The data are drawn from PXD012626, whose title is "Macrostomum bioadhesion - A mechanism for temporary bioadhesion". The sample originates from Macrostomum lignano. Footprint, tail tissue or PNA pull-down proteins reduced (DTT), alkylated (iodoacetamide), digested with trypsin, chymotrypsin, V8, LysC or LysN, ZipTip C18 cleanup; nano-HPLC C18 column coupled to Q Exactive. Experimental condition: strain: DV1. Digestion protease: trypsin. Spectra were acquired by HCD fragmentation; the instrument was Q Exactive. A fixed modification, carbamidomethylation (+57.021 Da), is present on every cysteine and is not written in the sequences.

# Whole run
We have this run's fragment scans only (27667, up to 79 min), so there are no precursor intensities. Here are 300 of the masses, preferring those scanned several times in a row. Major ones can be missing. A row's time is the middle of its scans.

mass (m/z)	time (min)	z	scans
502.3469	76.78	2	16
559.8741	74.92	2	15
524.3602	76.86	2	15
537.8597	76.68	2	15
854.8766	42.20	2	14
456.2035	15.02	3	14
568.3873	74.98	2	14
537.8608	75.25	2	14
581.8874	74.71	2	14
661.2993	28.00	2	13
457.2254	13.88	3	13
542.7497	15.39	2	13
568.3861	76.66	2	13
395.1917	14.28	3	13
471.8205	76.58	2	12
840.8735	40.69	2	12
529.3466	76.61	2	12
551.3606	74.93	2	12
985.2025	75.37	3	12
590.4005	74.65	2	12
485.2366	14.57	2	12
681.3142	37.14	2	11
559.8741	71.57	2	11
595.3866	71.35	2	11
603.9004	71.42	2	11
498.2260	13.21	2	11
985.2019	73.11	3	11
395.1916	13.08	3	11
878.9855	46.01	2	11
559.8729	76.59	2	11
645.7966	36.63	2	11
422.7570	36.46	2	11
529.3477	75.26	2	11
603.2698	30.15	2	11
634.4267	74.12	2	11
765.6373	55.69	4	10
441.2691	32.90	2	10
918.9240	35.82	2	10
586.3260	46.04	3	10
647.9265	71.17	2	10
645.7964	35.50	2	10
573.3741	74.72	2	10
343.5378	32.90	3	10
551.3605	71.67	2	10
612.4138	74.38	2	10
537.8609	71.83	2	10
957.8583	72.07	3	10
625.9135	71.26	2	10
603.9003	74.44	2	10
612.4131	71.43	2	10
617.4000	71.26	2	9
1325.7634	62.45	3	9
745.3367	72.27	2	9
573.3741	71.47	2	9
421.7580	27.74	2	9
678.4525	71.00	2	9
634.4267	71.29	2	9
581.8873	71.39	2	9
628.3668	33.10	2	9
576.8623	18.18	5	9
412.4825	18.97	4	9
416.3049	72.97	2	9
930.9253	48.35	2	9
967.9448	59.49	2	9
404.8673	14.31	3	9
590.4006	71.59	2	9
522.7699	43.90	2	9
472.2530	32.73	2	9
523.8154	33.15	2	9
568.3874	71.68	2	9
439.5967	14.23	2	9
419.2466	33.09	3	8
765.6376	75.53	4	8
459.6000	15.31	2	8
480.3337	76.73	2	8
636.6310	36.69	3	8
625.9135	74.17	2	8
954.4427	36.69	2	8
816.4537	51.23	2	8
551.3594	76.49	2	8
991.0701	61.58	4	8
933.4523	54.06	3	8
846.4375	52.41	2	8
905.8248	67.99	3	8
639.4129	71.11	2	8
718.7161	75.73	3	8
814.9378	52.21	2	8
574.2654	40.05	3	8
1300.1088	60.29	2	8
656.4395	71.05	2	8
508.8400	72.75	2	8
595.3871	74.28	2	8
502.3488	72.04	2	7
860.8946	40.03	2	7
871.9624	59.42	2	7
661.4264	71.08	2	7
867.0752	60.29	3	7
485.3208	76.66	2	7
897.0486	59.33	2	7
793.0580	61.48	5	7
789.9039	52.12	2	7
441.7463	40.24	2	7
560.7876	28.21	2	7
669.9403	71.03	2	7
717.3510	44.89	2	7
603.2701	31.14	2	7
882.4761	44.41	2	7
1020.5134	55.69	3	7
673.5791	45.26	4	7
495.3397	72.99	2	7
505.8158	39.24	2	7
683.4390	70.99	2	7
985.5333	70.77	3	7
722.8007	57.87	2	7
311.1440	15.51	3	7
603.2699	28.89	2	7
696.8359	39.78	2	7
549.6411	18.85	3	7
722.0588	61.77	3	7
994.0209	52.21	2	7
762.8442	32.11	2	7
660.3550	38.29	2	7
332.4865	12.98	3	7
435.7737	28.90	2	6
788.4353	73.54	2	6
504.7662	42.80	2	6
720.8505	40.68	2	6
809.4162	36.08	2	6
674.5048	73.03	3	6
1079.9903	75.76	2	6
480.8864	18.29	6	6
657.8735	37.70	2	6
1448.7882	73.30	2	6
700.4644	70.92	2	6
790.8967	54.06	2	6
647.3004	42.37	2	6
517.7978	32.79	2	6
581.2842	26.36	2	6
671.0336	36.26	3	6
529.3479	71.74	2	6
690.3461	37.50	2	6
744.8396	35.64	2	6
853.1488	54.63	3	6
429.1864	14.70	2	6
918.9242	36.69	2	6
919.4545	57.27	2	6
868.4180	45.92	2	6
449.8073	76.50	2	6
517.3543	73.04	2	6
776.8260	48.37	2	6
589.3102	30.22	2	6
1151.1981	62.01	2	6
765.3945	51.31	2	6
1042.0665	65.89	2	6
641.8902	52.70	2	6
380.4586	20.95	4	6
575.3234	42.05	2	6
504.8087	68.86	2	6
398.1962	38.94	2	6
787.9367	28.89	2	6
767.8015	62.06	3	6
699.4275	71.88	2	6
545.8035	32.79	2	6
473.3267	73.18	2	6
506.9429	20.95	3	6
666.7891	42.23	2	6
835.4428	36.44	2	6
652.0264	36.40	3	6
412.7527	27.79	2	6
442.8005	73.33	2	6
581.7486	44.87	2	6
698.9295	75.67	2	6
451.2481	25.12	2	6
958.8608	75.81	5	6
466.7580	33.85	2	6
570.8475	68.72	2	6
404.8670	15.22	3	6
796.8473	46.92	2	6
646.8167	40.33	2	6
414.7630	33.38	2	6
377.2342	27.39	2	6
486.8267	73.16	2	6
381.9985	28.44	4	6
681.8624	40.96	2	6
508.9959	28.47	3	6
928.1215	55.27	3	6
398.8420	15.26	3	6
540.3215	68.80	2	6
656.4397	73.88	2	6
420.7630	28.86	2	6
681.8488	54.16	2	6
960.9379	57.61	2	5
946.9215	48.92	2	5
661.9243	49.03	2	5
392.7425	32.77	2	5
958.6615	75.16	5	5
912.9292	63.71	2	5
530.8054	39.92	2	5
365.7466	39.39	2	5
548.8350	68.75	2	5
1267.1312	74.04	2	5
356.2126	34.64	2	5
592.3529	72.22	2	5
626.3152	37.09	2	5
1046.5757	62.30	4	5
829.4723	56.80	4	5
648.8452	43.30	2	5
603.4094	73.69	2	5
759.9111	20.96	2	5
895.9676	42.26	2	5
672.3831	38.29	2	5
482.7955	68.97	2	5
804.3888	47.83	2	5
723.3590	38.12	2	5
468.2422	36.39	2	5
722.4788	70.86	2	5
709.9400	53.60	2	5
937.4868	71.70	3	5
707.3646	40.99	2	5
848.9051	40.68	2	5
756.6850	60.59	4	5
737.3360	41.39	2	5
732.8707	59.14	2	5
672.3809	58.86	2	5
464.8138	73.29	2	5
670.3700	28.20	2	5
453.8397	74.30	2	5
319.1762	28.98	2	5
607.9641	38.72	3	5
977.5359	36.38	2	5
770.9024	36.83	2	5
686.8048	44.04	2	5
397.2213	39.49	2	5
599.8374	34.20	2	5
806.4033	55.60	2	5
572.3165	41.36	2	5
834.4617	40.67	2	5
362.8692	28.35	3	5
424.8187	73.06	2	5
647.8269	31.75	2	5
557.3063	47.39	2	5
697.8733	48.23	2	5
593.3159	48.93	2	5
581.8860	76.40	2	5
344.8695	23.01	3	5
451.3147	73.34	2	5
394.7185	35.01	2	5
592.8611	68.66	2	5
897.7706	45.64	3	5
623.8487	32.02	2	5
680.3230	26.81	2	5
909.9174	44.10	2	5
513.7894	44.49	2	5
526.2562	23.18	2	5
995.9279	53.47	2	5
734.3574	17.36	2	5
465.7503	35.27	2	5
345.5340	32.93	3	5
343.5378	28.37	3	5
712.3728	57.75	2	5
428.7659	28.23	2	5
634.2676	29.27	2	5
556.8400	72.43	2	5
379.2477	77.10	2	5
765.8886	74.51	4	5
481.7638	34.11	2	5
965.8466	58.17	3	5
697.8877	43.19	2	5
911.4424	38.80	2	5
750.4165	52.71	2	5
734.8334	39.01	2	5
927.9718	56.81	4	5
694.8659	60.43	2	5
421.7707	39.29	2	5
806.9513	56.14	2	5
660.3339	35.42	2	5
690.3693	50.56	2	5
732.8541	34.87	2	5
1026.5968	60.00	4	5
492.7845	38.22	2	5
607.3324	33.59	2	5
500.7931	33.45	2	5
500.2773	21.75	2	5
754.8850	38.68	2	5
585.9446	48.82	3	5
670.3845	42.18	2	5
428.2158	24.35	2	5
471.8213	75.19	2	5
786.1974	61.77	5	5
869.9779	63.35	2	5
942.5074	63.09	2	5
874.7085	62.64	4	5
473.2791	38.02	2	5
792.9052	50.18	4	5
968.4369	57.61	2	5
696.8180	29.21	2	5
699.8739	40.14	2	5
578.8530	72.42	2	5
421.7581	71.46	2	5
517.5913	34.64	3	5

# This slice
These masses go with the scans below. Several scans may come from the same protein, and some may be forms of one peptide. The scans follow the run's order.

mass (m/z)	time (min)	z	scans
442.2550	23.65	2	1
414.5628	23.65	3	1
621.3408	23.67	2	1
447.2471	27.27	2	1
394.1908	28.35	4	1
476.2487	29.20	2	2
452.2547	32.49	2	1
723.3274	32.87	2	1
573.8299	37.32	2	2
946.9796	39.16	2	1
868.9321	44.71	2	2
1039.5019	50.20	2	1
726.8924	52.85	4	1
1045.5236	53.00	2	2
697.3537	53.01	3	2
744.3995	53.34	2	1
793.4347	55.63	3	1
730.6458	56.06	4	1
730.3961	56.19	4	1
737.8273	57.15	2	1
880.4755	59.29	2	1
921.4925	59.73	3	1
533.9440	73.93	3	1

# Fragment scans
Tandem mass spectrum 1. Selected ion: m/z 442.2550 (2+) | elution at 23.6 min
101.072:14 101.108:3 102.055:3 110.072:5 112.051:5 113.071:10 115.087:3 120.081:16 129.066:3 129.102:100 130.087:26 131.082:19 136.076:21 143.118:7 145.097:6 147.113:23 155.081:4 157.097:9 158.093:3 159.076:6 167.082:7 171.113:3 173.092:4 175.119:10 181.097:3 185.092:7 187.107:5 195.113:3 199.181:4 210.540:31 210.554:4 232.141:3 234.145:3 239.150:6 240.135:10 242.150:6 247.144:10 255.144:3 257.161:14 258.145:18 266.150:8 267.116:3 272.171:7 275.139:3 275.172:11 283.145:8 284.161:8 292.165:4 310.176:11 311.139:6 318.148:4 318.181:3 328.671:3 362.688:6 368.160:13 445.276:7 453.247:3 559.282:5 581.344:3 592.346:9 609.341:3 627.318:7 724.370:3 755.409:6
Rank 1: KYFGIQK (confident, 99%)
Source protein: WSC domain-containing protein (BOX15_Mlig001771g1, A0A267GHV5)
Peak identities:
101.072	Imm-Q
101.108	a1
120.081	Imm-F
129.102	y1-H2O
130.087	y1-NH3
136.076	Imm-Y
147.113	y1
257.161	y2-H2O
258.145	y2-NH3
275.139	b2-NH3
275.172	y2
292.165	b2
318.181	internal-FGI
368.160	internal-YFG
445.276	y4
581.344	a5
592.346	y5
609.341	b5
755.409	y6

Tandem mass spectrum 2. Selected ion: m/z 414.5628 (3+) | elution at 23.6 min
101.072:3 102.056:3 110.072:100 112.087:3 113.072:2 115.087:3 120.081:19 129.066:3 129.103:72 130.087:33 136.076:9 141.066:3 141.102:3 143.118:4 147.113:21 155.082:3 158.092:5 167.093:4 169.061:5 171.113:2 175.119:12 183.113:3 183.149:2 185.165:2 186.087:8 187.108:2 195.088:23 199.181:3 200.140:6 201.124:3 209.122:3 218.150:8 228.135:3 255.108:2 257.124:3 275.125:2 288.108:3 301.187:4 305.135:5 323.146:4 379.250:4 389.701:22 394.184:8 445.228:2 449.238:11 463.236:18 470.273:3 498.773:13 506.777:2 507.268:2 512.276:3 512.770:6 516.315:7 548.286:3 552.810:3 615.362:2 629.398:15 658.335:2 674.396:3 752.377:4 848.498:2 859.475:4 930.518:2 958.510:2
Rank 1: HGQALDRFVAK (confident, 99%)
Source protein: WSC domain-containing protein (BOX15_Mlig001771g1, A0A267GHV5)
Peak identities:
101.072	Imm-Q
110.072	Imm-H
112.087	Imm-R-NH3
120.081	Imm-F
129.103	y1-H2O
130.087	y1-NH3
143.118	internal-VA-CO
147.113	y1
158.092	internal-GQ-CO
167.093	a2
171.113	internal-VA
186.087	internal-GQ
195.088	b2
200.140	y2-H2O
201.124	y2-NH3
218.150	y2
257.124	internal-GQA
305.135	b3-H2O
323.146	b3
389.701	b7++
394.184	b4
463.236	b8++
507.268	b5
512.770	b9++
548.286	b10++
552.810	y10++
848.498	y7

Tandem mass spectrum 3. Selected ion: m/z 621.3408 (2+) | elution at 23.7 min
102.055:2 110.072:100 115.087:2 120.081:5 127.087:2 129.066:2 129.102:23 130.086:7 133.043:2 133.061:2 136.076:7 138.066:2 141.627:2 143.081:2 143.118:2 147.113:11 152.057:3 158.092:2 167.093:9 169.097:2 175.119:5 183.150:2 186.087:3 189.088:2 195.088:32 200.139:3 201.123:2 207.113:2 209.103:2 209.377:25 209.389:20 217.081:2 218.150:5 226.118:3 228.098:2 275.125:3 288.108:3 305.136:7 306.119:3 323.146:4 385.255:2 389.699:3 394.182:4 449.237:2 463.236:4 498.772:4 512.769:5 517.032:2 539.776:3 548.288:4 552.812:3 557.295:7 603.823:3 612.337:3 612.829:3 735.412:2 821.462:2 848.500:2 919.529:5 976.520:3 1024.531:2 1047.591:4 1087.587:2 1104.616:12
The same neutral mass as scan 2, at another charge and at about the same time. The peaks in common include scan 2's b7++, b8++, b9++, b10++, y1, y2, y7 and y10++.
Rank 1: HGQALDRFVAK (confident, 99%)
Source protein: WSC domain-containing protein (BOX15_Mlig001771g1, A0A267GHV5)
Peak identities:
110.072	Imm-H
120.081	Imm-F
129.102	y1-H2O
130.086	y1-NH3
147.113	y1
158.092	internal-GQ-CO
167.093	a2
186.087	internal-GQ
195.088	b2
200.139	y2-H2O
201.123	y2-NH3
218.150	y2
305.136	b3-H2O
306.119	b3-NH3
323.146	b3
389.699	b7++
394.182	b4
463.236	b8++
512.769	b9++
539.776	b10-NH3++
548.288	b10++
552.812	y10++
612.337	prec-H2O++
612.829	prec-NH3++
735.412	y6
848.500	y7
919.529	y8
1024.531	b9
1047.591	y9
1087.587	y10-NH3
1104.616	y10

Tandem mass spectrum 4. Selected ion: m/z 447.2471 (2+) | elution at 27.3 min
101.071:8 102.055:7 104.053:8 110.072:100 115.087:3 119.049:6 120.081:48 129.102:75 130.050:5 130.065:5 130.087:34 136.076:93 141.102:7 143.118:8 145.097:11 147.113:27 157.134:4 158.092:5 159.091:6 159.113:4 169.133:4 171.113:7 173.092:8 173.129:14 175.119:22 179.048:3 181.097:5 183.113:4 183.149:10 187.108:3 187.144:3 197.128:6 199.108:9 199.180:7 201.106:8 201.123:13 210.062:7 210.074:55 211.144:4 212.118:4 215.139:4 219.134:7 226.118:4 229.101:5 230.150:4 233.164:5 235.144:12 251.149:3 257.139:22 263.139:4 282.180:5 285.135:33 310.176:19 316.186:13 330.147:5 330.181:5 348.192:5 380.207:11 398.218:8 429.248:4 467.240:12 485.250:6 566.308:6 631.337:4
Rank 1: HFLSVYK (probable, 95%)
Source protein: WSC domain-containing protein (BOX15_Mlig001771g1, A0A267GHV5)
Peak identities:
110.072	Imm-H
120.081	Imm-F
129.102	y1-H2O
130.087	y1-NH3
136.076	Imm-Y
147.113	y1
159.113	internal-SV-CO
173.129	internal-LS-CO
183.113	internal-LS-H2O
187.108	internal-SV
201.123	internal-LS
235.144	internal-VY-CO
257.139	a2
263.139	internal-VY
285.135	b2
310.176	y2
330.181	internal-FLS-H2O
348.192	internal-FLS
380.207	b3-H2O
398.218	b3
467.240	b4-H2O
485.250	b4
566.308	b5-H2O

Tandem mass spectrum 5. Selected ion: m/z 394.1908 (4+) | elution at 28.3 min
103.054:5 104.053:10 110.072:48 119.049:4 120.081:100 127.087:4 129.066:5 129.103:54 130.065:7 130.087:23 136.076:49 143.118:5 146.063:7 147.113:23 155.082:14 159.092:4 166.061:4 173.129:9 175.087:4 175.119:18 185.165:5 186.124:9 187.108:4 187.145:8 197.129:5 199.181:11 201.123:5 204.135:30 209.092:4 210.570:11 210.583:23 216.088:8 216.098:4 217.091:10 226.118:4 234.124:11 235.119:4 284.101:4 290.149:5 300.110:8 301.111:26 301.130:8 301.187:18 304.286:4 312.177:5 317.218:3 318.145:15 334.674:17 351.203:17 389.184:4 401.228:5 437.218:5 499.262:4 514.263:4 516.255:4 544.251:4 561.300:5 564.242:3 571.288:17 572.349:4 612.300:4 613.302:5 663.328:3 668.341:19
Rank 1: TNFDKYHPGYFGK (confident, 99%)
Source protein: Large ribosomal subunit protein uL15 (BOX15_Mlig006898g3, A0A267FRJ0)
Peak identities:
110.072	Imm-H
120.081	Imm-F
127.087	internal-PG-CO
129.103	y1-H2O
130.087	y1-NH3
136.076	Imm-Y
147.113	y1
155.082	internal-PG
186.124	y2-H2O
187.108	y2-NH3
204.135	y2
216.098	b2
235.119	internal-HP
301.130	internal-YH
318.145	internal-PGY
334.674	y6++
351.203	y3
514.263	y4
544.251	internal-DKYH
571.288	y5
668.341	y6

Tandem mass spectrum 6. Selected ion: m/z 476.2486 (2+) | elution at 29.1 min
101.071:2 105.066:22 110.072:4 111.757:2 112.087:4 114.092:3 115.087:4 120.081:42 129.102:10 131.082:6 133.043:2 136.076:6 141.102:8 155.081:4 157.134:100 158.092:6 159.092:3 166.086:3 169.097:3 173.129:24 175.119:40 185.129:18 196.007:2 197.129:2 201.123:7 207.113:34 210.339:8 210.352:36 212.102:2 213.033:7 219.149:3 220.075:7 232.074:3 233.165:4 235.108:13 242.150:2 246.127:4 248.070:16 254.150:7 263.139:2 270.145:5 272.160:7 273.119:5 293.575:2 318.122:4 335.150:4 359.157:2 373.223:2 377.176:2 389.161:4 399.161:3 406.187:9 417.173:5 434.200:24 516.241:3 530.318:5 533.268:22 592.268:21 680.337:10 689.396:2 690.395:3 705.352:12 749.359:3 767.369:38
Rank 1: AISFVGSDR (confident, 99%)
Source protein: methylmalonate-semialdehyde dehydrogenase (CoA acylating) (A0A1I8HRT1)
Peak identities:
112.087	Imm-R-NH3
120.081	Imm-F
157.134	a2
158.092	y1-NH3
173.129	internal-IS-CO
175.119	y1
185.129	b2
201.123	internal-IS
207.113	internal-SF-CO
235.108	internal-SF
254.150	b3-H2O
272.160	b3
273.119	y2-NH3
359.157	internal-VGSD
377.176	y3
417.173	y4-NH3
434.200	y4
516.241	y5-NH3
533.268	y5
680.337	y6
749.359	y7-H2O
767.369	y7

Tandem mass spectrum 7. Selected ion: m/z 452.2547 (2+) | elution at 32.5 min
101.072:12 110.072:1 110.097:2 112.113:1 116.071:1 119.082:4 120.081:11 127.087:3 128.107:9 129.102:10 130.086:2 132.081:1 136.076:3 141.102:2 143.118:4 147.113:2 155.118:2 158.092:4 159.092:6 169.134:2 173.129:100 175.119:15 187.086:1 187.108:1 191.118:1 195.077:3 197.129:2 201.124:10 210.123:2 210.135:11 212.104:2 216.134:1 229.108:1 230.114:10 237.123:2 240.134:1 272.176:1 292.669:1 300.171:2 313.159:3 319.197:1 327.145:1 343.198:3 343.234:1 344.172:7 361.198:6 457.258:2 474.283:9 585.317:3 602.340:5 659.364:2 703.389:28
Rank 1: TVTQLWR (confident, 99%)
Source protein: methylmalonate-semialdehyde dehydrogenase (CoA acylating) (A0A1I8HRT1)
Peak identities:
101.072	Imm-Q
158.092	y1-NH3
159.092	Imm-W
173.129	a2
175.119	y1
201.124	b2
212.104	internal-TQ-H2O
230.114	internal-TQ
272.176	internal-LW-CO
300.171	internal-LW
343.198	internal-TQL
344.172	y2-NH3
361.198	y2
457.258	y3-NH3
474.283	y3
585.317	y4-NH3
602.340	y4
703.389	y5

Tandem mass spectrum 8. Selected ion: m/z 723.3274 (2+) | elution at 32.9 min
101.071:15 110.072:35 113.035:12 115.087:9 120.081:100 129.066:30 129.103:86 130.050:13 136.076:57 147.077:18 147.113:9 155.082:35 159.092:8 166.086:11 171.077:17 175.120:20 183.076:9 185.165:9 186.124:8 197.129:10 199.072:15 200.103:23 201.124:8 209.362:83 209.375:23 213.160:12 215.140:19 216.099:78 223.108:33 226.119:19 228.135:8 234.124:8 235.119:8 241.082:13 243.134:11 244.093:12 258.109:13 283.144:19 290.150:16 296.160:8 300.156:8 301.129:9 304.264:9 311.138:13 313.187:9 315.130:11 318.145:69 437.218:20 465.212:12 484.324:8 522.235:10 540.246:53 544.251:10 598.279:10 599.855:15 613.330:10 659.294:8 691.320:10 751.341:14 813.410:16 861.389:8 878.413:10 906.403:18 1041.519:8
Rank 1: TNFDKYHPGYFG (possible, 45%); or something else (possible, 55%)
Source protein: Large ribosomal subunit protein uL15 (BOX15_Mlig006898g3, A0A267FRJ0), if the peptide is right
Peak identities:
110.072	Imm-H
120.081	Imm-F
136.076	Imm-Y
199.072	b2-NH3
216.099	b2
223.108	y2
318.145	internal-PGY
465.212	internal-PGYF
522.235	b9-NH3++
540.246	y5
544.251	internal-DKYH
751.341	b6-H2O
878.413	a7
906.403	b7

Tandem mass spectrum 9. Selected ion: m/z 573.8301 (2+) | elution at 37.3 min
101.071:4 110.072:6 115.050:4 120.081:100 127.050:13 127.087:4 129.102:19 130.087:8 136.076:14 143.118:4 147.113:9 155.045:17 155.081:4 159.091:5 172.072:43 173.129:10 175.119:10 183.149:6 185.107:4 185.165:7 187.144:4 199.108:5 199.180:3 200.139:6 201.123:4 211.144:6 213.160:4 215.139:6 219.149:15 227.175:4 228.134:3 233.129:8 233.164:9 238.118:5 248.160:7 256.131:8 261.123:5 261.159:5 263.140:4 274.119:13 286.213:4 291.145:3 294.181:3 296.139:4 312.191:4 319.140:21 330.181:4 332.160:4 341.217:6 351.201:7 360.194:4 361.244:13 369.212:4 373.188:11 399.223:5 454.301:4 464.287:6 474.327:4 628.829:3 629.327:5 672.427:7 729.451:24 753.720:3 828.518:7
Rank 1: GNFVGPTILTK (confident, 99%)
Source protein: methylmalonate-semialdehyde dehydrogenase (CoA acylating) (A0A1I8HRT1)
Peak identities:
120.081	Imm-F
127.087	internal-GP-CO
129.102	y1-H2O
130.087	y1-NH3
147.113	y1
155.045	b2-NH3
155.081	internal-GP
172.072	b2
187.144	internal-TI-CO
199.108	internal-PT
199.180	internal-IL-CO
215.139	internal-TI
227.175	internal-IL
238.118	internal-GPT-H2O
248.160	y2
256.131	internal-GPT
291.145	a3
294.181	internal-PTI-H2O
312.191	internal-PTI
319.140	b3
361.244	y3
369.212	internal-GPTI
474.327	y4
672.427	y6
729.451	y7
828.518	y8

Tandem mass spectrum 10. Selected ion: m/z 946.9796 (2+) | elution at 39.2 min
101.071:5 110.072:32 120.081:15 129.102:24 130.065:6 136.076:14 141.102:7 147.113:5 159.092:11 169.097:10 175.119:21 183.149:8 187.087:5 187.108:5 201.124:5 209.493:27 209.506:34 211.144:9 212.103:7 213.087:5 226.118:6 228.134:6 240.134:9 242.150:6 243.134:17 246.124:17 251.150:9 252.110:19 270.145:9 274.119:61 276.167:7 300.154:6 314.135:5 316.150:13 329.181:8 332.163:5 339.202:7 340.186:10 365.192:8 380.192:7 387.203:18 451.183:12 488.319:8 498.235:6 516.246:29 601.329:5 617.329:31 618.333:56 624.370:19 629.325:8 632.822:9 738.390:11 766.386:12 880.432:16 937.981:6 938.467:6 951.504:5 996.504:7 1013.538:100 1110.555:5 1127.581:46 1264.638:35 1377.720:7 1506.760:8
Rank 1: SWIELHNPANNELVTR (confident, 99%)
Source protein: methylmalonate-semialdehyde dehydrogenase (CoA acylating) (A0A1I8HRT1)
Peak identities:
110.072	Imm-H
141.102	internal-PA-CO
159.092	Imm-W
169.097	internal-PA
175.119	y1
201.124	internal-VT
212.103	internal-NP
243.134	internal-IE
246.124	a2
251.150	internal-LH
252.110	internal-HN
274.119	b2
276.167	y2
365.192	internal-LHN
380.192	internal-ELH
387.203	b3
488.319	y4
498.235	b4-H2O
516.246	b4
629.325	b5
632.822	y11++
738.390	a6
766.386	b6
880.432	b7
937.981	prec-H2O++
938.467	prec-NH3++
996.504	y9-NH3
1013.538	y9
1110.555	y10-NH3
1127.581	y10
1264.638	y11
1377.720	y12
1506.760	y13

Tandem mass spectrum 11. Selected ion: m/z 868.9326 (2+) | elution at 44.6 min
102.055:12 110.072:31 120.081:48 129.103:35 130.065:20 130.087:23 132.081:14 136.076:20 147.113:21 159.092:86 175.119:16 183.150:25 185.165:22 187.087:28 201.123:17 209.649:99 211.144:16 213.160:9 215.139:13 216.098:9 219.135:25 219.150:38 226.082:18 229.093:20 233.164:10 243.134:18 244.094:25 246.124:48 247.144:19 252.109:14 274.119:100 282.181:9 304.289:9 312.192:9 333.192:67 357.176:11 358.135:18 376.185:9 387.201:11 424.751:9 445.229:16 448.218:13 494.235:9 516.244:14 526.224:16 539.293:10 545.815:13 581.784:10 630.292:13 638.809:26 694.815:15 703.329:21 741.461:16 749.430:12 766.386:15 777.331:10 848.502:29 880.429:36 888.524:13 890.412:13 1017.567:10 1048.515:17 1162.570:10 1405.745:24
Against scan 10, this peptide measures about 156.09 Da lighter. Recurring here: scan 10's b2, b3, b4, b6 and b7.
Rank 1: SWIELHNPANNELVT (confident, 99%)
Source protein: methylmalonate-semialdehyde dehydrogenase (CoA acylating) (A0A1I8HRT1)
Peak identities:
102.055	y1-H2O
110.072	Imm-H
159.092	Imm-W
201.123	y2-H2O
219.135	y2
246.124	a2
274.119	b2
357.176	internal-NEL
358.135	internal-NNE
387.201	b3
494.235	internal-ELHN
516.244	b4
526.224	internal-PANNE
581.784	b10++
630.292	b11-NH3++
638.809	b11++
694.815	b12-NH3++
703.329	b12++
766.386	b6
880.429	b7
1048.515	b9
1162.570	b10

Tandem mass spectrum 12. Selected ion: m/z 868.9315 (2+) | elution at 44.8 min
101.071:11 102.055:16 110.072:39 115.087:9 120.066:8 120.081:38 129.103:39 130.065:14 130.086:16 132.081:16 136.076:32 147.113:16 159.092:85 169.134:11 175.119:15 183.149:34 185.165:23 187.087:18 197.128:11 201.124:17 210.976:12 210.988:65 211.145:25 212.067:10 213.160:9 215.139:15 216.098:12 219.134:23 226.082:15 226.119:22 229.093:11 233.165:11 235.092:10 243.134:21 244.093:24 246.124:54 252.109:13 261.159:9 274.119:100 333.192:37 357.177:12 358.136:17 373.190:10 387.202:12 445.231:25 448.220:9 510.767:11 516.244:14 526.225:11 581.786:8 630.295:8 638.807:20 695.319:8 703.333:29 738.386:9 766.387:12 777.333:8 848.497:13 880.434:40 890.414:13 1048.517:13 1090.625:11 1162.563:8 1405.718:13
The same precursor as scan 11 and at about the same time. The peaks in common include that scan's b6, b7, b9, b10, b10++, b11++, b12++ and y2.
Rank 1: SWIELHNPANNELVT (confident, 99%)
Source protein: methylmalonate-semialdehyde dehydrogenase (CoA acylating) (A0A1I8HRT1)
Peak identities:
102.055	y1-H2O
110.072	Imm-H
120.066	y1
159.092	Imm-W
201.124	y2-H2O
219.134	y2
246.124	a2
274.119	b2
357.177	internal-NEL
358.136	internal-NNE
387.202	b3
516.244	b4
526.225	internal-PANNE
581.786	b10++
630.295	b11-NH3++
638.807	b11++
703.333	b12++
766.387	b6
880.434	b7
1048.517	b9
1162.563	b10

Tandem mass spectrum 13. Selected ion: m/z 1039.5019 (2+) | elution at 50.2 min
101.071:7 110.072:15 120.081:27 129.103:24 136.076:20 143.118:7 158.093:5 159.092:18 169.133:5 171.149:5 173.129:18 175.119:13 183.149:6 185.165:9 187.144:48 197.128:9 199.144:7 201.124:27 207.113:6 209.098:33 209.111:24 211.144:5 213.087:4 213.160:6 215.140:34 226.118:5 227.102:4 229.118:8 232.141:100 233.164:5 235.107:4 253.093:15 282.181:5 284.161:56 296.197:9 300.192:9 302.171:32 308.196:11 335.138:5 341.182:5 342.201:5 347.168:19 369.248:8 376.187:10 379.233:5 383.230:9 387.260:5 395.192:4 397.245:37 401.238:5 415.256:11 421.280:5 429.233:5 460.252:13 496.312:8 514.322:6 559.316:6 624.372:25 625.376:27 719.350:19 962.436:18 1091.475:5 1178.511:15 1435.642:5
Rank 1: TLSLVESGISEGADCVLDGR (confident, 99%)
Source protein: a variant or close relative of methylmalonate-semialdehyde dehydrogenase (CoA acylating) (A0A1I8HRT1)
Peak identities:
158.093	y1-NH3
173.129	internal-LS-CO
175.119	y1
185.165	internal-LV-CO
187.144	a2
197.128	b2-H2O
201.124	internal-LS
213.160	internal-LV
215.140	b2
229.118	internal-VE
232.141	y2
282.181	internal-SLV-H2O
284.161	b3-H2O
300.192	internal-SLV
302.171	b3
342.201	internal-LVE
347.168	y3
387.260	a4
397.245	b4-H2O
415.256	b4
429.233	internal-SLVE
460.252	y4
496.312	b5-H2O
514.322	b5
559.316	y5
719.350	y6
962.436	y9
1091.475	y10
1178.511	y11
1435.642	y14

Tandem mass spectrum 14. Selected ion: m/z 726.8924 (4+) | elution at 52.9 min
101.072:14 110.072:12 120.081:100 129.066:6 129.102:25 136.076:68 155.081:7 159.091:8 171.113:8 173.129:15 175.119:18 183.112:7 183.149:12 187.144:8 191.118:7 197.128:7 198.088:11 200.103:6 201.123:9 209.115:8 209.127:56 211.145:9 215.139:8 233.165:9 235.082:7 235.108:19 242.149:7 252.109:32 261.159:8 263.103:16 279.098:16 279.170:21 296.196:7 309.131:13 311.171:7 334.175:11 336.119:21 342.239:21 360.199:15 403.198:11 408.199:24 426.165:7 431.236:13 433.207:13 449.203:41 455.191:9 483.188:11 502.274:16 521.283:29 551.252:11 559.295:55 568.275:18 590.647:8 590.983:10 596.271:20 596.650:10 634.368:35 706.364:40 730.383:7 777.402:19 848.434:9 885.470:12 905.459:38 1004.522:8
Rank 1: NHGVILPDANKAQTIQSLVGAAFGAAGQR (confident, 99%)
Source protein: a variant or close relative of methylmalonate-semialdehyde dehydrogenase (CoA acylating) (A0A1I8HRT1)
Peak identities:
101.072	Imm-Q
110.072	Imm-H
120.081	Imm-F
129.066	internal-GA
173.129	internal-SL-CO
175.119	y1
183.112	internal-SL-H2O
183.149	internal-LP-CO
187.144	internal-TI-CO
197.128	internal-TI-H2O
200.103	internal-AQ
201.123	internal-SL
211.145	internal-LP
215.139	internal-TI
235.082	b2-NH3
242.149	internal-IQ
252.109	b2
309.131	b3
360.199	y3
408.199	b4
431.236	y4
502.274	y5
521.283	b5
559.295	y6
596.650	b17+++
634.368	b6
706.364	y7
730.383	b14++
777.402	y8
848.434	y9
885.470	b17-H2O++
905.459	y10
1004.522	y11

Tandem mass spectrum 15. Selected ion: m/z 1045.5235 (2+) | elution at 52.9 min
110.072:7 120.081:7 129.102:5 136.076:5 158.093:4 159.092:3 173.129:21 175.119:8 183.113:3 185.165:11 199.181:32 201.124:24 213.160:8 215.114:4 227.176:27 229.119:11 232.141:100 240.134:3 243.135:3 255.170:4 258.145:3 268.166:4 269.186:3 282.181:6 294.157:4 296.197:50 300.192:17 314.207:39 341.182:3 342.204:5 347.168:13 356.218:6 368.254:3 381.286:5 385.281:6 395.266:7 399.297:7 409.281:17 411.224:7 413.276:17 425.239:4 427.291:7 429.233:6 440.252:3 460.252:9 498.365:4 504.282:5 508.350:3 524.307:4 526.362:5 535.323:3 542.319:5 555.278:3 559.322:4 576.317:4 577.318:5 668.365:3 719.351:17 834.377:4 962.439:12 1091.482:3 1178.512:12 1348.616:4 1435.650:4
Rank 1: ILSLVESGISEGADCVLDGR (confident, 99%)
Source protein: methylmalonate-semialdehyde dehydrogenase (CoA acylating) (A0A1I8HRT1)
Peak identities:
158.093	y1-NH3
173.129	internal-LS-CO
175.119	y1
183.113	internal-LS-H2O
185.165	internal-LV-CO
199.181	a2
201.124	internal-LS
213.160	internal-LV
215.114	y2-NH3
227.176	b2
229.119	internal-VE
232.141	y2
240.134	internal-SGI-H2O
258.145	internal-SGI
282.181	internal-SLV-H2O
296.197	b3-H2O
300.192	internal-SLV
314.207	b3
342.204	internal-LVE
347.168	y3
399.297	a4
409.281	b4-H2O
413.276	internal-LSLV
427.291	b4
429.233	internal-SLVE
460.252	y4
498.365	a5
508.350	b5-H2O
526.362	b5
559.322	y5
719.351	y6
834.377	y7
962.439	y9
1091.482	y10
1178.512	y11
1348.616	y13
1435.650	y14

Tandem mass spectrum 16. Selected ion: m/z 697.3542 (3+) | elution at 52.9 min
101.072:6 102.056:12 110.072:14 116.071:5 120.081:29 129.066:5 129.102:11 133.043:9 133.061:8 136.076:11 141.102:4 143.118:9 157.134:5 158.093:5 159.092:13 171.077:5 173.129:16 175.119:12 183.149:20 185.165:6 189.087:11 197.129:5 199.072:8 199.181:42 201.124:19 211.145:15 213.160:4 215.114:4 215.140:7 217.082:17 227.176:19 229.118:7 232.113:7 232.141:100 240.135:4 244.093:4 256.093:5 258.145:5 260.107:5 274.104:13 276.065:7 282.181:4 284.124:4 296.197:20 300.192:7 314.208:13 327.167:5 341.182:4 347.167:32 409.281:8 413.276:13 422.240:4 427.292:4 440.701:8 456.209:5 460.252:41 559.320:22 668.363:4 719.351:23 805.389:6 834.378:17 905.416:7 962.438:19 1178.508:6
Same neutral mass as scan 15, at another charge and at about the same time. Recurring here: scan 15's y2, y3, y4, y5, y6, y7, y9 and y11.
Rank 1: ILSLVESGISEGADCVLDGR (confident, 99%)
Source protein: methylmalonate-semialdehyde dehydrogenase (CoA acylating) (A0A1I8HRT1)
Peak identities:
101.072	internal-GA-CO
102.056	Imm-E
129.066	internal-GA
133.043	Imm-C(cam)
158.093	y1-NH3
173.129	internal-LS-CO
175.119	y1
185.165	internal-LV-CO
189.087	internal-ES-CO
199.072	internal-ES-H2O
199.181	a2
201.124	internal-LS
213.160	internal-LV
215.114	y2-NH3
217.082	internal-ES
227.176	b2
229.118	internal-VE
232.113	internal-CV-CO
232.141	y2
240.135	internal-SGI-H2O
244.093	internal-GAD
256.093	internal-ESG-H2O
258.145	internal-SGI
260.107	internal-CV
274.104	internal-ESG
276.065	internal-DC
282.181	internal-SLV-H2O
296.197	b3-H2O
300.192	internal-SLV
314.208	b3
347.167	y3
409.281	b4-H2O
413.276	internal-LSLV
427.292	b4
460.252	y4
559.320	y5
719.351	y6
834.378	y7
905.416	y8
962.438	y9
1178.508	y11

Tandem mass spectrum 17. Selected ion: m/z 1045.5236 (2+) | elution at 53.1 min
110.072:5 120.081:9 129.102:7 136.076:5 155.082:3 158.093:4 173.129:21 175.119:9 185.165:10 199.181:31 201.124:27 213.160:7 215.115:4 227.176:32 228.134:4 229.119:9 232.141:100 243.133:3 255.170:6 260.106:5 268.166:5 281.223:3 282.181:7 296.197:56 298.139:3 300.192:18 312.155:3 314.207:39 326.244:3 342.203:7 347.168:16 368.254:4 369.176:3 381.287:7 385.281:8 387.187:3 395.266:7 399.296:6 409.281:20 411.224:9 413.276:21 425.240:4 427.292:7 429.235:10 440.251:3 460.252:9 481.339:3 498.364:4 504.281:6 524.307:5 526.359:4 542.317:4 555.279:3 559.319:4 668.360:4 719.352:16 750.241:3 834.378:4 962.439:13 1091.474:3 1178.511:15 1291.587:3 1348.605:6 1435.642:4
The same precursor as scan 15 and at about the same time. Recurring here: scan 15's y5, y6, y7, y9, y10, y11, y13 and y14.
Rank 1: ILSLVESGISEGADCVLDGR (confident, 99%)
Source protein: methylmalonate-semialdehyde dehydrogenase (CoA acylating) (A0A1I8HRT1)
Peak identities:
158.093	y1-NH3
173.129	internal-LS-CO
175.119	y1
185.165	internal-LV-CO
199.181	a2
201.124	internal-LS
213.160	internal-LV
215.115	y2-NH3
227.176	b2
229.119	internal-VE
232.141	y2
260.106	internal-CV
282.181	internal-SLV-H2O
296.197	b3-H2O
300.192	internal-SLV
314.207	b3
342.203	internal-LVE
347.168	y3
387.187	internal-ESGI
399.296	a4
409.281	b4-H2O
413.276	internal-LSLV
427.292	b4
429.235	internal-SLVE
460.252	y4
498.364	a5
526.359	b5
559.319	y5
719.352	y6
834.378	y7
962.439	y9
1091.474	y10
1178.511	y11
1291.587	y12
1348.605	y13
1435.642	y14

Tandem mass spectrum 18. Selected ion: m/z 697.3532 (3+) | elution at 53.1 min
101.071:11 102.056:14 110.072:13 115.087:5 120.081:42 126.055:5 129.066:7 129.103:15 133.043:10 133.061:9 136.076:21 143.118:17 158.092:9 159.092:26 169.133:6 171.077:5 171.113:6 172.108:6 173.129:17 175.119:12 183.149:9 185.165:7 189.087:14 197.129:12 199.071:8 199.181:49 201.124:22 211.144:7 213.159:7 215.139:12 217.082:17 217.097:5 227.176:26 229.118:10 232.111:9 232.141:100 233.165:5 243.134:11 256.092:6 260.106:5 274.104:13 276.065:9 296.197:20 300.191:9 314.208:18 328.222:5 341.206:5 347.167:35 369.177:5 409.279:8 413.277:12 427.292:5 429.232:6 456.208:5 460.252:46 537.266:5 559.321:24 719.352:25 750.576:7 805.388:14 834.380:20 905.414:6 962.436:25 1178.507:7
Same precursor as scan 16 and at about the same time. Shared peaks include that scan's y3, y4, y5, y6, y7, y8, y9 and y11.
Rank 1: ILSLVESGISEGADCVLDGR (confident, 99%)
Source protein: methylmalonate-semialdehyde dehydrogenase (CoA acylating) (A0A1I8HRT1)
Peak identities:
101.071	internal-GA-CO
102.056	Imm-E
129.066	internal-GA
133.043	Imm-C(cam)
143.118	internal-GI-CO
158.092	y1-NH3
171.113	internal-GI
173.129	internal-LS-CO
175.119	y1
185.165	internal-LV-CO
189.087	internal-ES-CO
199.071	internal-ES-H2O
199.181	a2
201.124	internal-LS
213.159	internal-LV
217.082	internal-ES
227.176	b2
229.118	internal-VE
232.111	internal-CV-CO
232.141	y2
256.092	internal-ESG-H2O
260.106	internal-CV
274.104	internal-ESG
276.065	internal-DC
296.197	b3-H2O
300.191	internal-SLV
314.208	b3
347.167	y3
409.279	b4-H2O
413.277	internal-LSLV
427.292	b4
429.232	internal-SLVE
460.252	y4
559.321	y5
719.352	y6
834.380	y7
905.414	y8
962.436	y9
1178.507	y11

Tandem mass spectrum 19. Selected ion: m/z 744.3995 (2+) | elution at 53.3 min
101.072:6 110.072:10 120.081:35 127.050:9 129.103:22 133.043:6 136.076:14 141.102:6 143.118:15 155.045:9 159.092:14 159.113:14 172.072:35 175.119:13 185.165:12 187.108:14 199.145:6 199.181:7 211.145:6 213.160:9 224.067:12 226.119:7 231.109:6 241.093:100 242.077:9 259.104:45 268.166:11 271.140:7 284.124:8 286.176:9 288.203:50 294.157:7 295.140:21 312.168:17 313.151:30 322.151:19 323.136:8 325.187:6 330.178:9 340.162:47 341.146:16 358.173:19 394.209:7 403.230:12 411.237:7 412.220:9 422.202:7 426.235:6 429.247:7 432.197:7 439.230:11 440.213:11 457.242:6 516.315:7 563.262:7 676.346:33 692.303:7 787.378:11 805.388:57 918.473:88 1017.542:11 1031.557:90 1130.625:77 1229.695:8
Rank 1: GNSVVILECLDRI (confident, 99%)
Source protein: Small nuclear ribonucleoprotein G (BOX15_Mlig000305g3, A0A267FHL1)
Peak identities:
133.043	Imm-C(cam)
155.045	b2-NH3
159.113	internal-SV-CO
172.072	b2
185.165	internal-VI-CO
187.108	internal-SV
199.145	internal-VV
213.160	internal-VI
231.109	a3
241.093	b3-H2O
242.077	b3-NH3
259.104	b3
268.166	internal-SVV-H2O
286.176	internal-SVV
288.203	y2
330.178	a4
340.162	b4-H2O
341.146	b4-NH3
358.173	b4
403.230	y3
429.247	a5
439.230	b5-H2O
440.213	b5-NH3
457.242	b5
516.315	y4
676.346	y5
787.378	y6-H2O
805.388	y6
918.473	y7
1031.557	y8
1130.625	y9
1229.695	y10

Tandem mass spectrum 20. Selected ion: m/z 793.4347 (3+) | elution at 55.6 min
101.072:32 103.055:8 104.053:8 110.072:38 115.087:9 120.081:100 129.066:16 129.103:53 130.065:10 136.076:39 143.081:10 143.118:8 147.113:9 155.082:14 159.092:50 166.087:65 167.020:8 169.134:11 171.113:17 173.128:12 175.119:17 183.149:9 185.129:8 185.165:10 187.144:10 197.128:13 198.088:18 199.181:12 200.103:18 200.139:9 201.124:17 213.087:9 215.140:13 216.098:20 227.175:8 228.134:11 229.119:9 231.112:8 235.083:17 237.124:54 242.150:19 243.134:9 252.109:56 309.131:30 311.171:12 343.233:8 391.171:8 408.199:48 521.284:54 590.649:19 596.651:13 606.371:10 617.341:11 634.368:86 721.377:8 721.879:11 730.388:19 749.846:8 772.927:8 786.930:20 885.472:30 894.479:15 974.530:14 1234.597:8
Rank 1: NHGVILPDANKAQTIQSLIGAAF (probable, 90%)
Source protein: methylmalonate-semialdehyde dehydrogenase (CoA acylating) (A0A1I8HRT1)
Peak identities:
101.072	Imm-Q
110.072	Imm-H
115.087	internal-AA-CO
120.081	Imm-F
129.066	internal-GA
143.081	internal-AA
143.118	internal-IG-CO
166.087	y1
171.113	internal-IG
173.128	internal-SL-CO
187.144	internal-TI-CO
197.128	internal-TI-H2O
198.088	internal-QS-H2O
199.181	internal-IL-CO
200.103	internal-AQ
200.139	internal-KA
201.124	internal-SL
213.087	internal-PD
215.140	internal-TI
216.098	internal-QS
227.175	internal-IL
235.083	b2-NH3
237.124	y2
242.150	internal-IQ
252.109	b2
309.131	b3
391.171	b4-NH3
408.199	b4
521.284	b5
606.371	a6
617.341	b6-NH3
634.368	b6
721.377	b14-H2O++
721.879	b14-NH3++
730.388	b14++
786.930	b15++
885.472	b17-H2O++
894.479	b17++

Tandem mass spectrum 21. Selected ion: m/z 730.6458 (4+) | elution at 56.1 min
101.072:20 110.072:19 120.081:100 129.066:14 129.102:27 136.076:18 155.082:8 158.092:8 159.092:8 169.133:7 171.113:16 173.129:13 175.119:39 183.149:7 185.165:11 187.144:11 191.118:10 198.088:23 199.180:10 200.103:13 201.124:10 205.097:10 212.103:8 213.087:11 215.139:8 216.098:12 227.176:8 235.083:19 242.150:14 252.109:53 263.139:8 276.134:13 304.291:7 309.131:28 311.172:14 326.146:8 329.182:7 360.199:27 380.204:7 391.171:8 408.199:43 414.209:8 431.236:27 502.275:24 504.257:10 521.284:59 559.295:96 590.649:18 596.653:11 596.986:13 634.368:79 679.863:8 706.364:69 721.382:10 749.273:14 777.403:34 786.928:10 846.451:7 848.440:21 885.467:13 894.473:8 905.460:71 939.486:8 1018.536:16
Rank 1: NHGVILPDANKAQTIQSLIGAAFGAAGQR selected as M+1 (confident, 99%)
Source protein: methylmalonate-semialdehyde dehydrogenase (CoA acylating) (A0A1I8HRT1)
Peak identities:
101.072	Imm-Q
110.072	Imm-H
120.081	Imm-F
129.066	internal-GA
158.092	y1-NH3
171.113	internal-IG
173.129	internal-SL-CO
175.119	y1
187.144	internal-TI-CO
198.088	internal-QS-H2O
199.180	internal-IL-CO
200.103	internal-AQ
201.124	internal-SL
205.097	internal-FG
213.087	internal-PD
215.139	internal-TI
216.098	internal-QS
227.176	internal-IL
235.083	b2-NH3
242.150	internal-IQ
252.109	b2
276.134	internal-AFG
309.131	b3
311.172	internal-IQS-H2O
329.182	internal-IQS
360.199	y3
380.204	a4
391.171	b4-NH3
408.199	b4
414.209	y4-NH3
431.236	y4
502.275	y5
504.257	b5-NH3
521.284	b5
559.295	y6
596.653	b17+++
596.986	b17+++ isotope
634.368	b6
679.863	b13++
706.364	y7
721.382	b14-H2O++
777.403	y8
786.928	b15++
846.451	b8
848.440	y9
885.467	b17-H2O++
894.473	b17++
905.460	y10
1018.536	y11

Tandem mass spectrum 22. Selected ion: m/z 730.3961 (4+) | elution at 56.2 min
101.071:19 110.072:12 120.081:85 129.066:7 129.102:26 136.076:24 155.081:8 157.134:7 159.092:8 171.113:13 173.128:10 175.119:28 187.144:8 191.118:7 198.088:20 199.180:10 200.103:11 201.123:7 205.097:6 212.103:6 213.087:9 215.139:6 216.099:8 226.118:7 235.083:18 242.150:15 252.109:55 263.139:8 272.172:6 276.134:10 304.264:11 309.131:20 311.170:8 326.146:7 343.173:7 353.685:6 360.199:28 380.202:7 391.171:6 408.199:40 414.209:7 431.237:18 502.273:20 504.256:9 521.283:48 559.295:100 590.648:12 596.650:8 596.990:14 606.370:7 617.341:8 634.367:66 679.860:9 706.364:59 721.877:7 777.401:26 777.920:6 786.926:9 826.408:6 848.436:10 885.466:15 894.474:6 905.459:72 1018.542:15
Compared with scan 20, the neutral mass is about 540.27 Da heavier. Recurring here: that scan's b2, b3, b4, b5, b6, b15++ and b17++. Moved by the same mass: that scan's y1 to 706.364 (y7 here), y2 to 777.401 (y8 here).
Rank 1: NHGVILPDANKAQTIQSLIGAAFGAAGQR (confident, 99%)
Source protein: methylmalonate-semialdehyde dehydrogenase (CoA acylating) (A0A1I8HRT1)
Peak identities:
101.071	Imm-Q
110.072	Imm-H
120.081	Imm-F
129.066	internal-GA
171.113	internal-IG
173.128	internal-SL-CO
175.119	y1
187.144	internal-TI-CO
198.088	internal-QS-H2O
200.103	internal-AQ
201.123	internal-SL
205.097	internal-FG
213.087	internal-PD
215.139	internal-TI
216.099	internal-QS
235.083	b2-NH3
242.150	internal-IQ
252.109	b2
276.134	internal-AFG
309.131	b3
343.173	y3-NH3
353.685	y7++
360.199	y3
380.202	a4
391.171	b4-NH3
408.199	b4
414.209	y4-NH3
431.237	y4
502.273	y5
504.256	b5-NH3
521.283	b5
559.295	y6
596.650	b17+++
596.990	b17+++ isotope
606.370	a6
617.341	b6-NH3
634.367	b6
679.860	b13++
706.364	y7
721.877	b14-NH3++
777.401	y8
777.920	b15-H2O++
786.926	b15++
848.436	y9
885.466	b17-H2O++
894.474	b17++
905.459	y10
1018.542	y11

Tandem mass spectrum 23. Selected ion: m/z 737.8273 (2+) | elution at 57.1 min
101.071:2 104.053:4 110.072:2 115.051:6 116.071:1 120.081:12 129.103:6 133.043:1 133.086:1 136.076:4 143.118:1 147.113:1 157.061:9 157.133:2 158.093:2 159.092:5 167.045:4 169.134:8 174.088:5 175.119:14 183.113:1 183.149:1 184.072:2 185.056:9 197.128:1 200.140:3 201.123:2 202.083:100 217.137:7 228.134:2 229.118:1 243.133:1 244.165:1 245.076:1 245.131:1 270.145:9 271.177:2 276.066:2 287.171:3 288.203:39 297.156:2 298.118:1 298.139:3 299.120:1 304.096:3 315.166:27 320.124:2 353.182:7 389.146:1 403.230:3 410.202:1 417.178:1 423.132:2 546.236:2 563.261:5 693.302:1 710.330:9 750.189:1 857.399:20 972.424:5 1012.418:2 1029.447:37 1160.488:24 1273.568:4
Rank 1: SNLMGDFFCDLR (confident, 99%)
Source protein: WSC domain-containing protein (BOX15_Mlig001771g1, A0A267GHV5)
Peak identities:
104.053	Imm-M
120.081	Imm-F
133.043	Imm-C(cam)
158.093	y1-NH3
174.088	a2
175.119	y1
184.072	b2-H2O
185.056	b2-NH3
200.140	internal-NL-CO
201.123	internal-DL-CO
202.083	b2
217.137	internal-LM-CO
228.134	internal-NL
229.118	internal-DL
245.131	internal-LM
271.177	y2-NH3
276.066	internal-CD
287.171	a3
288.203	y2
297.156	b3-H2O
298.139	b3-NH3
304.096	internal-MGD
315.166	b3
320.124	internal-GDF
389.146	internal-CDL
403.230	y3
417.178	internal-LMGD
423.132	internal-FCD
546.236	y4-NH3
563.261	y4
693.302	y5-NH3
710.330	y5
857.399	y6
972.424	y7
1012.418	y8-NH3
1029.447	y8
1160.488	y9
1273.568	y10

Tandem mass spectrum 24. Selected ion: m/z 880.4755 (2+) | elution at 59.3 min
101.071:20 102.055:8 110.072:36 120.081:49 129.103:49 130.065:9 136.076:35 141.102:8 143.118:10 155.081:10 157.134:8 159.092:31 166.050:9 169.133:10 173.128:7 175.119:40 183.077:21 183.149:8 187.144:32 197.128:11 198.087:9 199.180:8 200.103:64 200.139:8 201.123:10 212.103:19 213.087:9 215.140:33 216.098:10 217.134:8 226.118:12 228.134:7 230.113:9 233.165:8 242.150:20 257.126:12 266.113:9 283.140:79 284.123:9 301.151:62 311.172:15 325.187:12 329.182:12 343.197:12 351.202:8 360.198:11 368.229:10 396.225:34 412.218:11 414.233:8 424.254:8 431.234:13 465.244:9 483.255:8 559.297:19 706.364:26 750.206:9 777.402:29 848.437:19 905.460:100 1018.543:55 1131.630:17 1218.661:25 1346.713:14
Relative to scan 22, this peptide measures about 1158.62 Da lighter. The peaks in common include that scan's y3, y4, y6, y7, y8, y9, y10 and y11.
Rank 1: AQTIQSLIGAAFGAAGQR (confident, 99%)
Source protein: methylmalonate-semialdehyde dehydrogenase (CoA acylating) (A0A1I8HRT1)
Peak identities:
101.071	Imm-Q
120.081	Imm-F
173.128	internal-SL-CO
175.119	y1
183.077	b2-NH3
187.144	internal-TI-CO
197.128	internal-TI-H2O
198.087	internal-QS-H2O
200.103	b2
201.123	internal-SL
212.103	internal-QT-H2O
215.140	internal-TI
216.098	internal-QS
230.113	internal-QT
242.150	internal-IQ
257.126	internal-AGQ
283.140	b3-H2O
284.123	b3-NH3
301.151	b3
311.172	internal-IQS-H2O
325.187	internal-QTI-H2O
329.182	internal-IQS
343.197	internal-QTI
360.198	y3
396.225	b4-H2O
414.233	b4
431.234	y4
559.297	y6
706.364	y7
777.402	y8
848.437	y9
905.460	y10
1018.543	y11
1131.630	y12
1218.661	y13
1346.713	y14

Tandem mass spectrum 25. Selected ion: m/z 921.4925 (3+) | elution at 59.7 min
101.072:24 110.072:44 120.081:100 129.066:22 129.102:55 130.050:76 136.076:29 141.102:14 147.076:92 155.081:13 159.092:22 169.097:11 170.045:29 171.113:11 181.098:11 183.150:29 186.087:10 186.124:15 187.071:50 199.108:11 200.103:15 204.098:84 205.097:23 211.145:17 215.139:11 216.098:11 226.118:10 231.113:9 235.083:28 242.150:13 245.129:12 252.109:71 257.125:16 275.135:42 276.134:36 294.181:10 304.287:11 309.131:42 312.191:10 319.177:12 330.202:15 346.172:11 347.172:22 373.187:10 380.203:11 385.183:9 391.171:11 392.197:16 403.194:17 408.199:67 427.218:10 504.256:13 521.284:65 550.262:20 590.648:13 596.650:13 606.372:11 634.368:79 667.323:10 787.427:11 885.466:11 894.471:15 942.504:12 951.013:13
Relative to scan 22, the neutral mass is about 156.10 Da lighter. The peaks in common include scan 22's b2, b3, b4, b5, b6 and b17++. Moved by the same mass: that scan's y3 to 204.098 (y2 here), y4 to 275.135 (y3 here), y5 to 346.172 (y4 here), y6 to 403.194 (y5 here), y7 to 550.262 (y6 here).
Rank 1: NHGVILPDANKAQTIQSLIGAAFGAAGQ (probable, 90%)
Source protein: methylmalonate-semialdehyde dehydrogenase (CoA acylating) (A0A1I8HRT1)
Peak identities:
101.072	Imm-Q
110.072	Imm-H
120.081	Imm-F
129.066	y1-H2O
130.050	y1-NH3
147.076	y1
171.113	internal-IG
183.150	internal-LP-CO
186.087	y2-H2O
187.071	y2-NH3
200.103	internal-AQ
204.098	y2
205.097	internal-FG
211.145	internal-LP
215.139	internal-TI
216.098	internal-QS
235.083	b2-NH3
242.150	internal-IQ
252.109	b2
257.125	y3-H2O
275.135	y3
276.134	internal-AFG
309.131	b3
346.172	y4
347.172	internal-GAAF
380.203	a4
391.171	b4-NH3
403.194	y5
408.199	b4
504.256	b5-NH3
521.284	b5
550.262	y6
606.372	a6
634.368	b6
885.466	b17-H2O++
894.471	b17++
942.504	b18-NH3++
951.013	b18++

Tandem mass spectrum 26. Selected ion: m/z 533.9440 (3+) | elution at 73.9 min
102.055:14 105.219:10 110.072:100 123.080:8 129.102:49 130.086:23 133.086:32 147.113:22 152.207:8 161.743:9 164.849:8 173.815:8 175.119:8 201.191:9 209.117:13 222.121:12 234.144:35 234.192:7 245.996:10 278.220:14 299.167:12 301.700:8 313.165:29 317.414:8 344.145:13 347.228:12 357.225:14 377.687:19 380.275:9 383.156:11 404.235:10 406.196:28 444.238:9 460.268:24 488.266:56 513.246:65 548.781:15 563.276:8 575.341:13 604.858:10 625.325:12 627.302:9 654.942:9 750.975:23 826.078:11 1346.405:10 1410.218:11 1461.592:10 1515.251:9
Rank 1: unassigned

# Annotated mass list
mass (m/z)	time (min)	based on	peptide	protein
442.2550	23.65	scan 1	KYFGIQK	WSC domain-containing protein (A0A267GHV5)
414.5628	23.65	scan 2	HGQALDRFVAK	WSC domain-containing protein (A0A267GHV5)
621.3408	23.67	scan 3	HGQALDRFVAK	WSC domain-containing protein (A0A267GHV5)
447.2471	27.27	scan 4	HFLSVYK	WSC domain-containing protein (A0A267GHV5)
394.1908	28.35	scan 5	TNFDKYHPGYFGK	Large ribosomal subunit protein uL15 (A0A267FRJ0)
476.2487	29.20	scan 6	AISFVGSDR	methylmalonate-semialdehyde dehydrogenase (CoA acylating) (A0A1I8HRT1)
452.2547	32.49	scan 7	TVTQLWR	methylmalonate-semialdehyde dehydrogenase (CoA acylating) (A0A1I8HRT1)
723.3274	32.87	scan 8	TNFDKYHPGYFG (only a guess)	Large ribosomal subunit protein uL15 (A0A267FRJ0), if the peptide is right
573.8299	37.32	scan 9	GNFVGPTILTK	methylmalonate-semialdehyde dehydrogenase (CoA acylating) (A0A1I8HRT1)
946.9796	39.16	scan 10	SWIELHNPANNELVTR	methylmalonate-semialdehyde dehydrogenase (CoA acylating) (A0A1I8HRT1)
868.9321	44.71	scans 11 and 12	SWIELHNPANNELVT	methylmalonate-semialdehyde dehydrogenase (CoA acylating) (A0A1I8HRT1)
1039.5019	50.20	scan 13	TLSLVESGISEGADCVLDGR	a variant or close relative of methylmalonate-semialdehyde dehydrogenase (CoA acylating) (A0A1I8HRT1)
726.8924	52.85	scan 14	NHGVILPDANKAQTIQSLVGAAFGAAGQR	a variant or close relative of methylmalonate-semialdehyde dehydrogenase (CoA acylating) (A0A1I8HRT1)
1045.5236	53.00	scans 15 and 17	ILSLVESGISEGADCVLDGR	methylmalonate-semialdehyde dehydrogenase (CoA acylating) (A0A1I8HRT1)
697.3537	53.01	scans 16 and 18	ILSLVESGISEGADCVLDGR	methylmalonate-semialdehyde dehydrogenase (CoA acylating) (A0A1I8HRT1)
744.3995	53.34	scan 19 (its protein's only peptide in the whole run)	GNSVVILECLDRI	Small nuclear ribonucleoprotein G (A0A267FHL1) (rests on one peptide)
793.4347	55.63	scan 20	NHGVILPDANKAQTIQSLIGAAF	methylmalonate-semialdehyde dehydrogenase (CoA acylating) (A0A1I8HRT1)
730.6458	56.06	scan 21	NHGVILPDANKAQTIQSLIGAAFGAAGQR selected as M+1	methylmalonate-semialdehyde dehydrogenase (CoA acylating) (A0A1I8HRT1)
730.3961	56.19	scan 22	NHGVILPDANKAQTIQSLIGAAFGAAGQR	methylmalonate-semialdehyde dehydrogenase (CoA acylating) (A0A1I8HRT1)
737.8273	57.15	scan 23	SNLMGDFFCDLR	WSC domain-containing protein (A0A267GHV5)
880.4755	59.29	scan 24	AQTIQSLIGAAFGAAGQR	methylmalonate-semialdehyde dehydrogenase (CoA acylating) (A0A1I8HRT1)
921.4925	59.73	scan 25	NHGVILPDANKAQTIQSLIGAAFGAAGQ	methylmalonate-semialdehyde dehydrogenase (CoA acylating) (A0A1I8HRT1)
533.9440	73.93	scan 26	not assigned	-

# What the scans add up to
- Scans 1, 2, 3, 4 and 23: 4 peptides of WSC domain-containing protein (BOX15_Mlig001771g1, A0A267GHV5). These scans cover residues 38-48, 67-73, 84-95 and 108-114 of its 223 residues.
- Scans 6, 7, 9, 10, 11, 12, 13, 14, 15, 16, 17, 18, 20, 21, 22, 24 and 25: 12 peptides of methylmalonate-semialdehyde dehydrogenase (CoA acylating) (A0A1I8HRT1) or of its close relatives.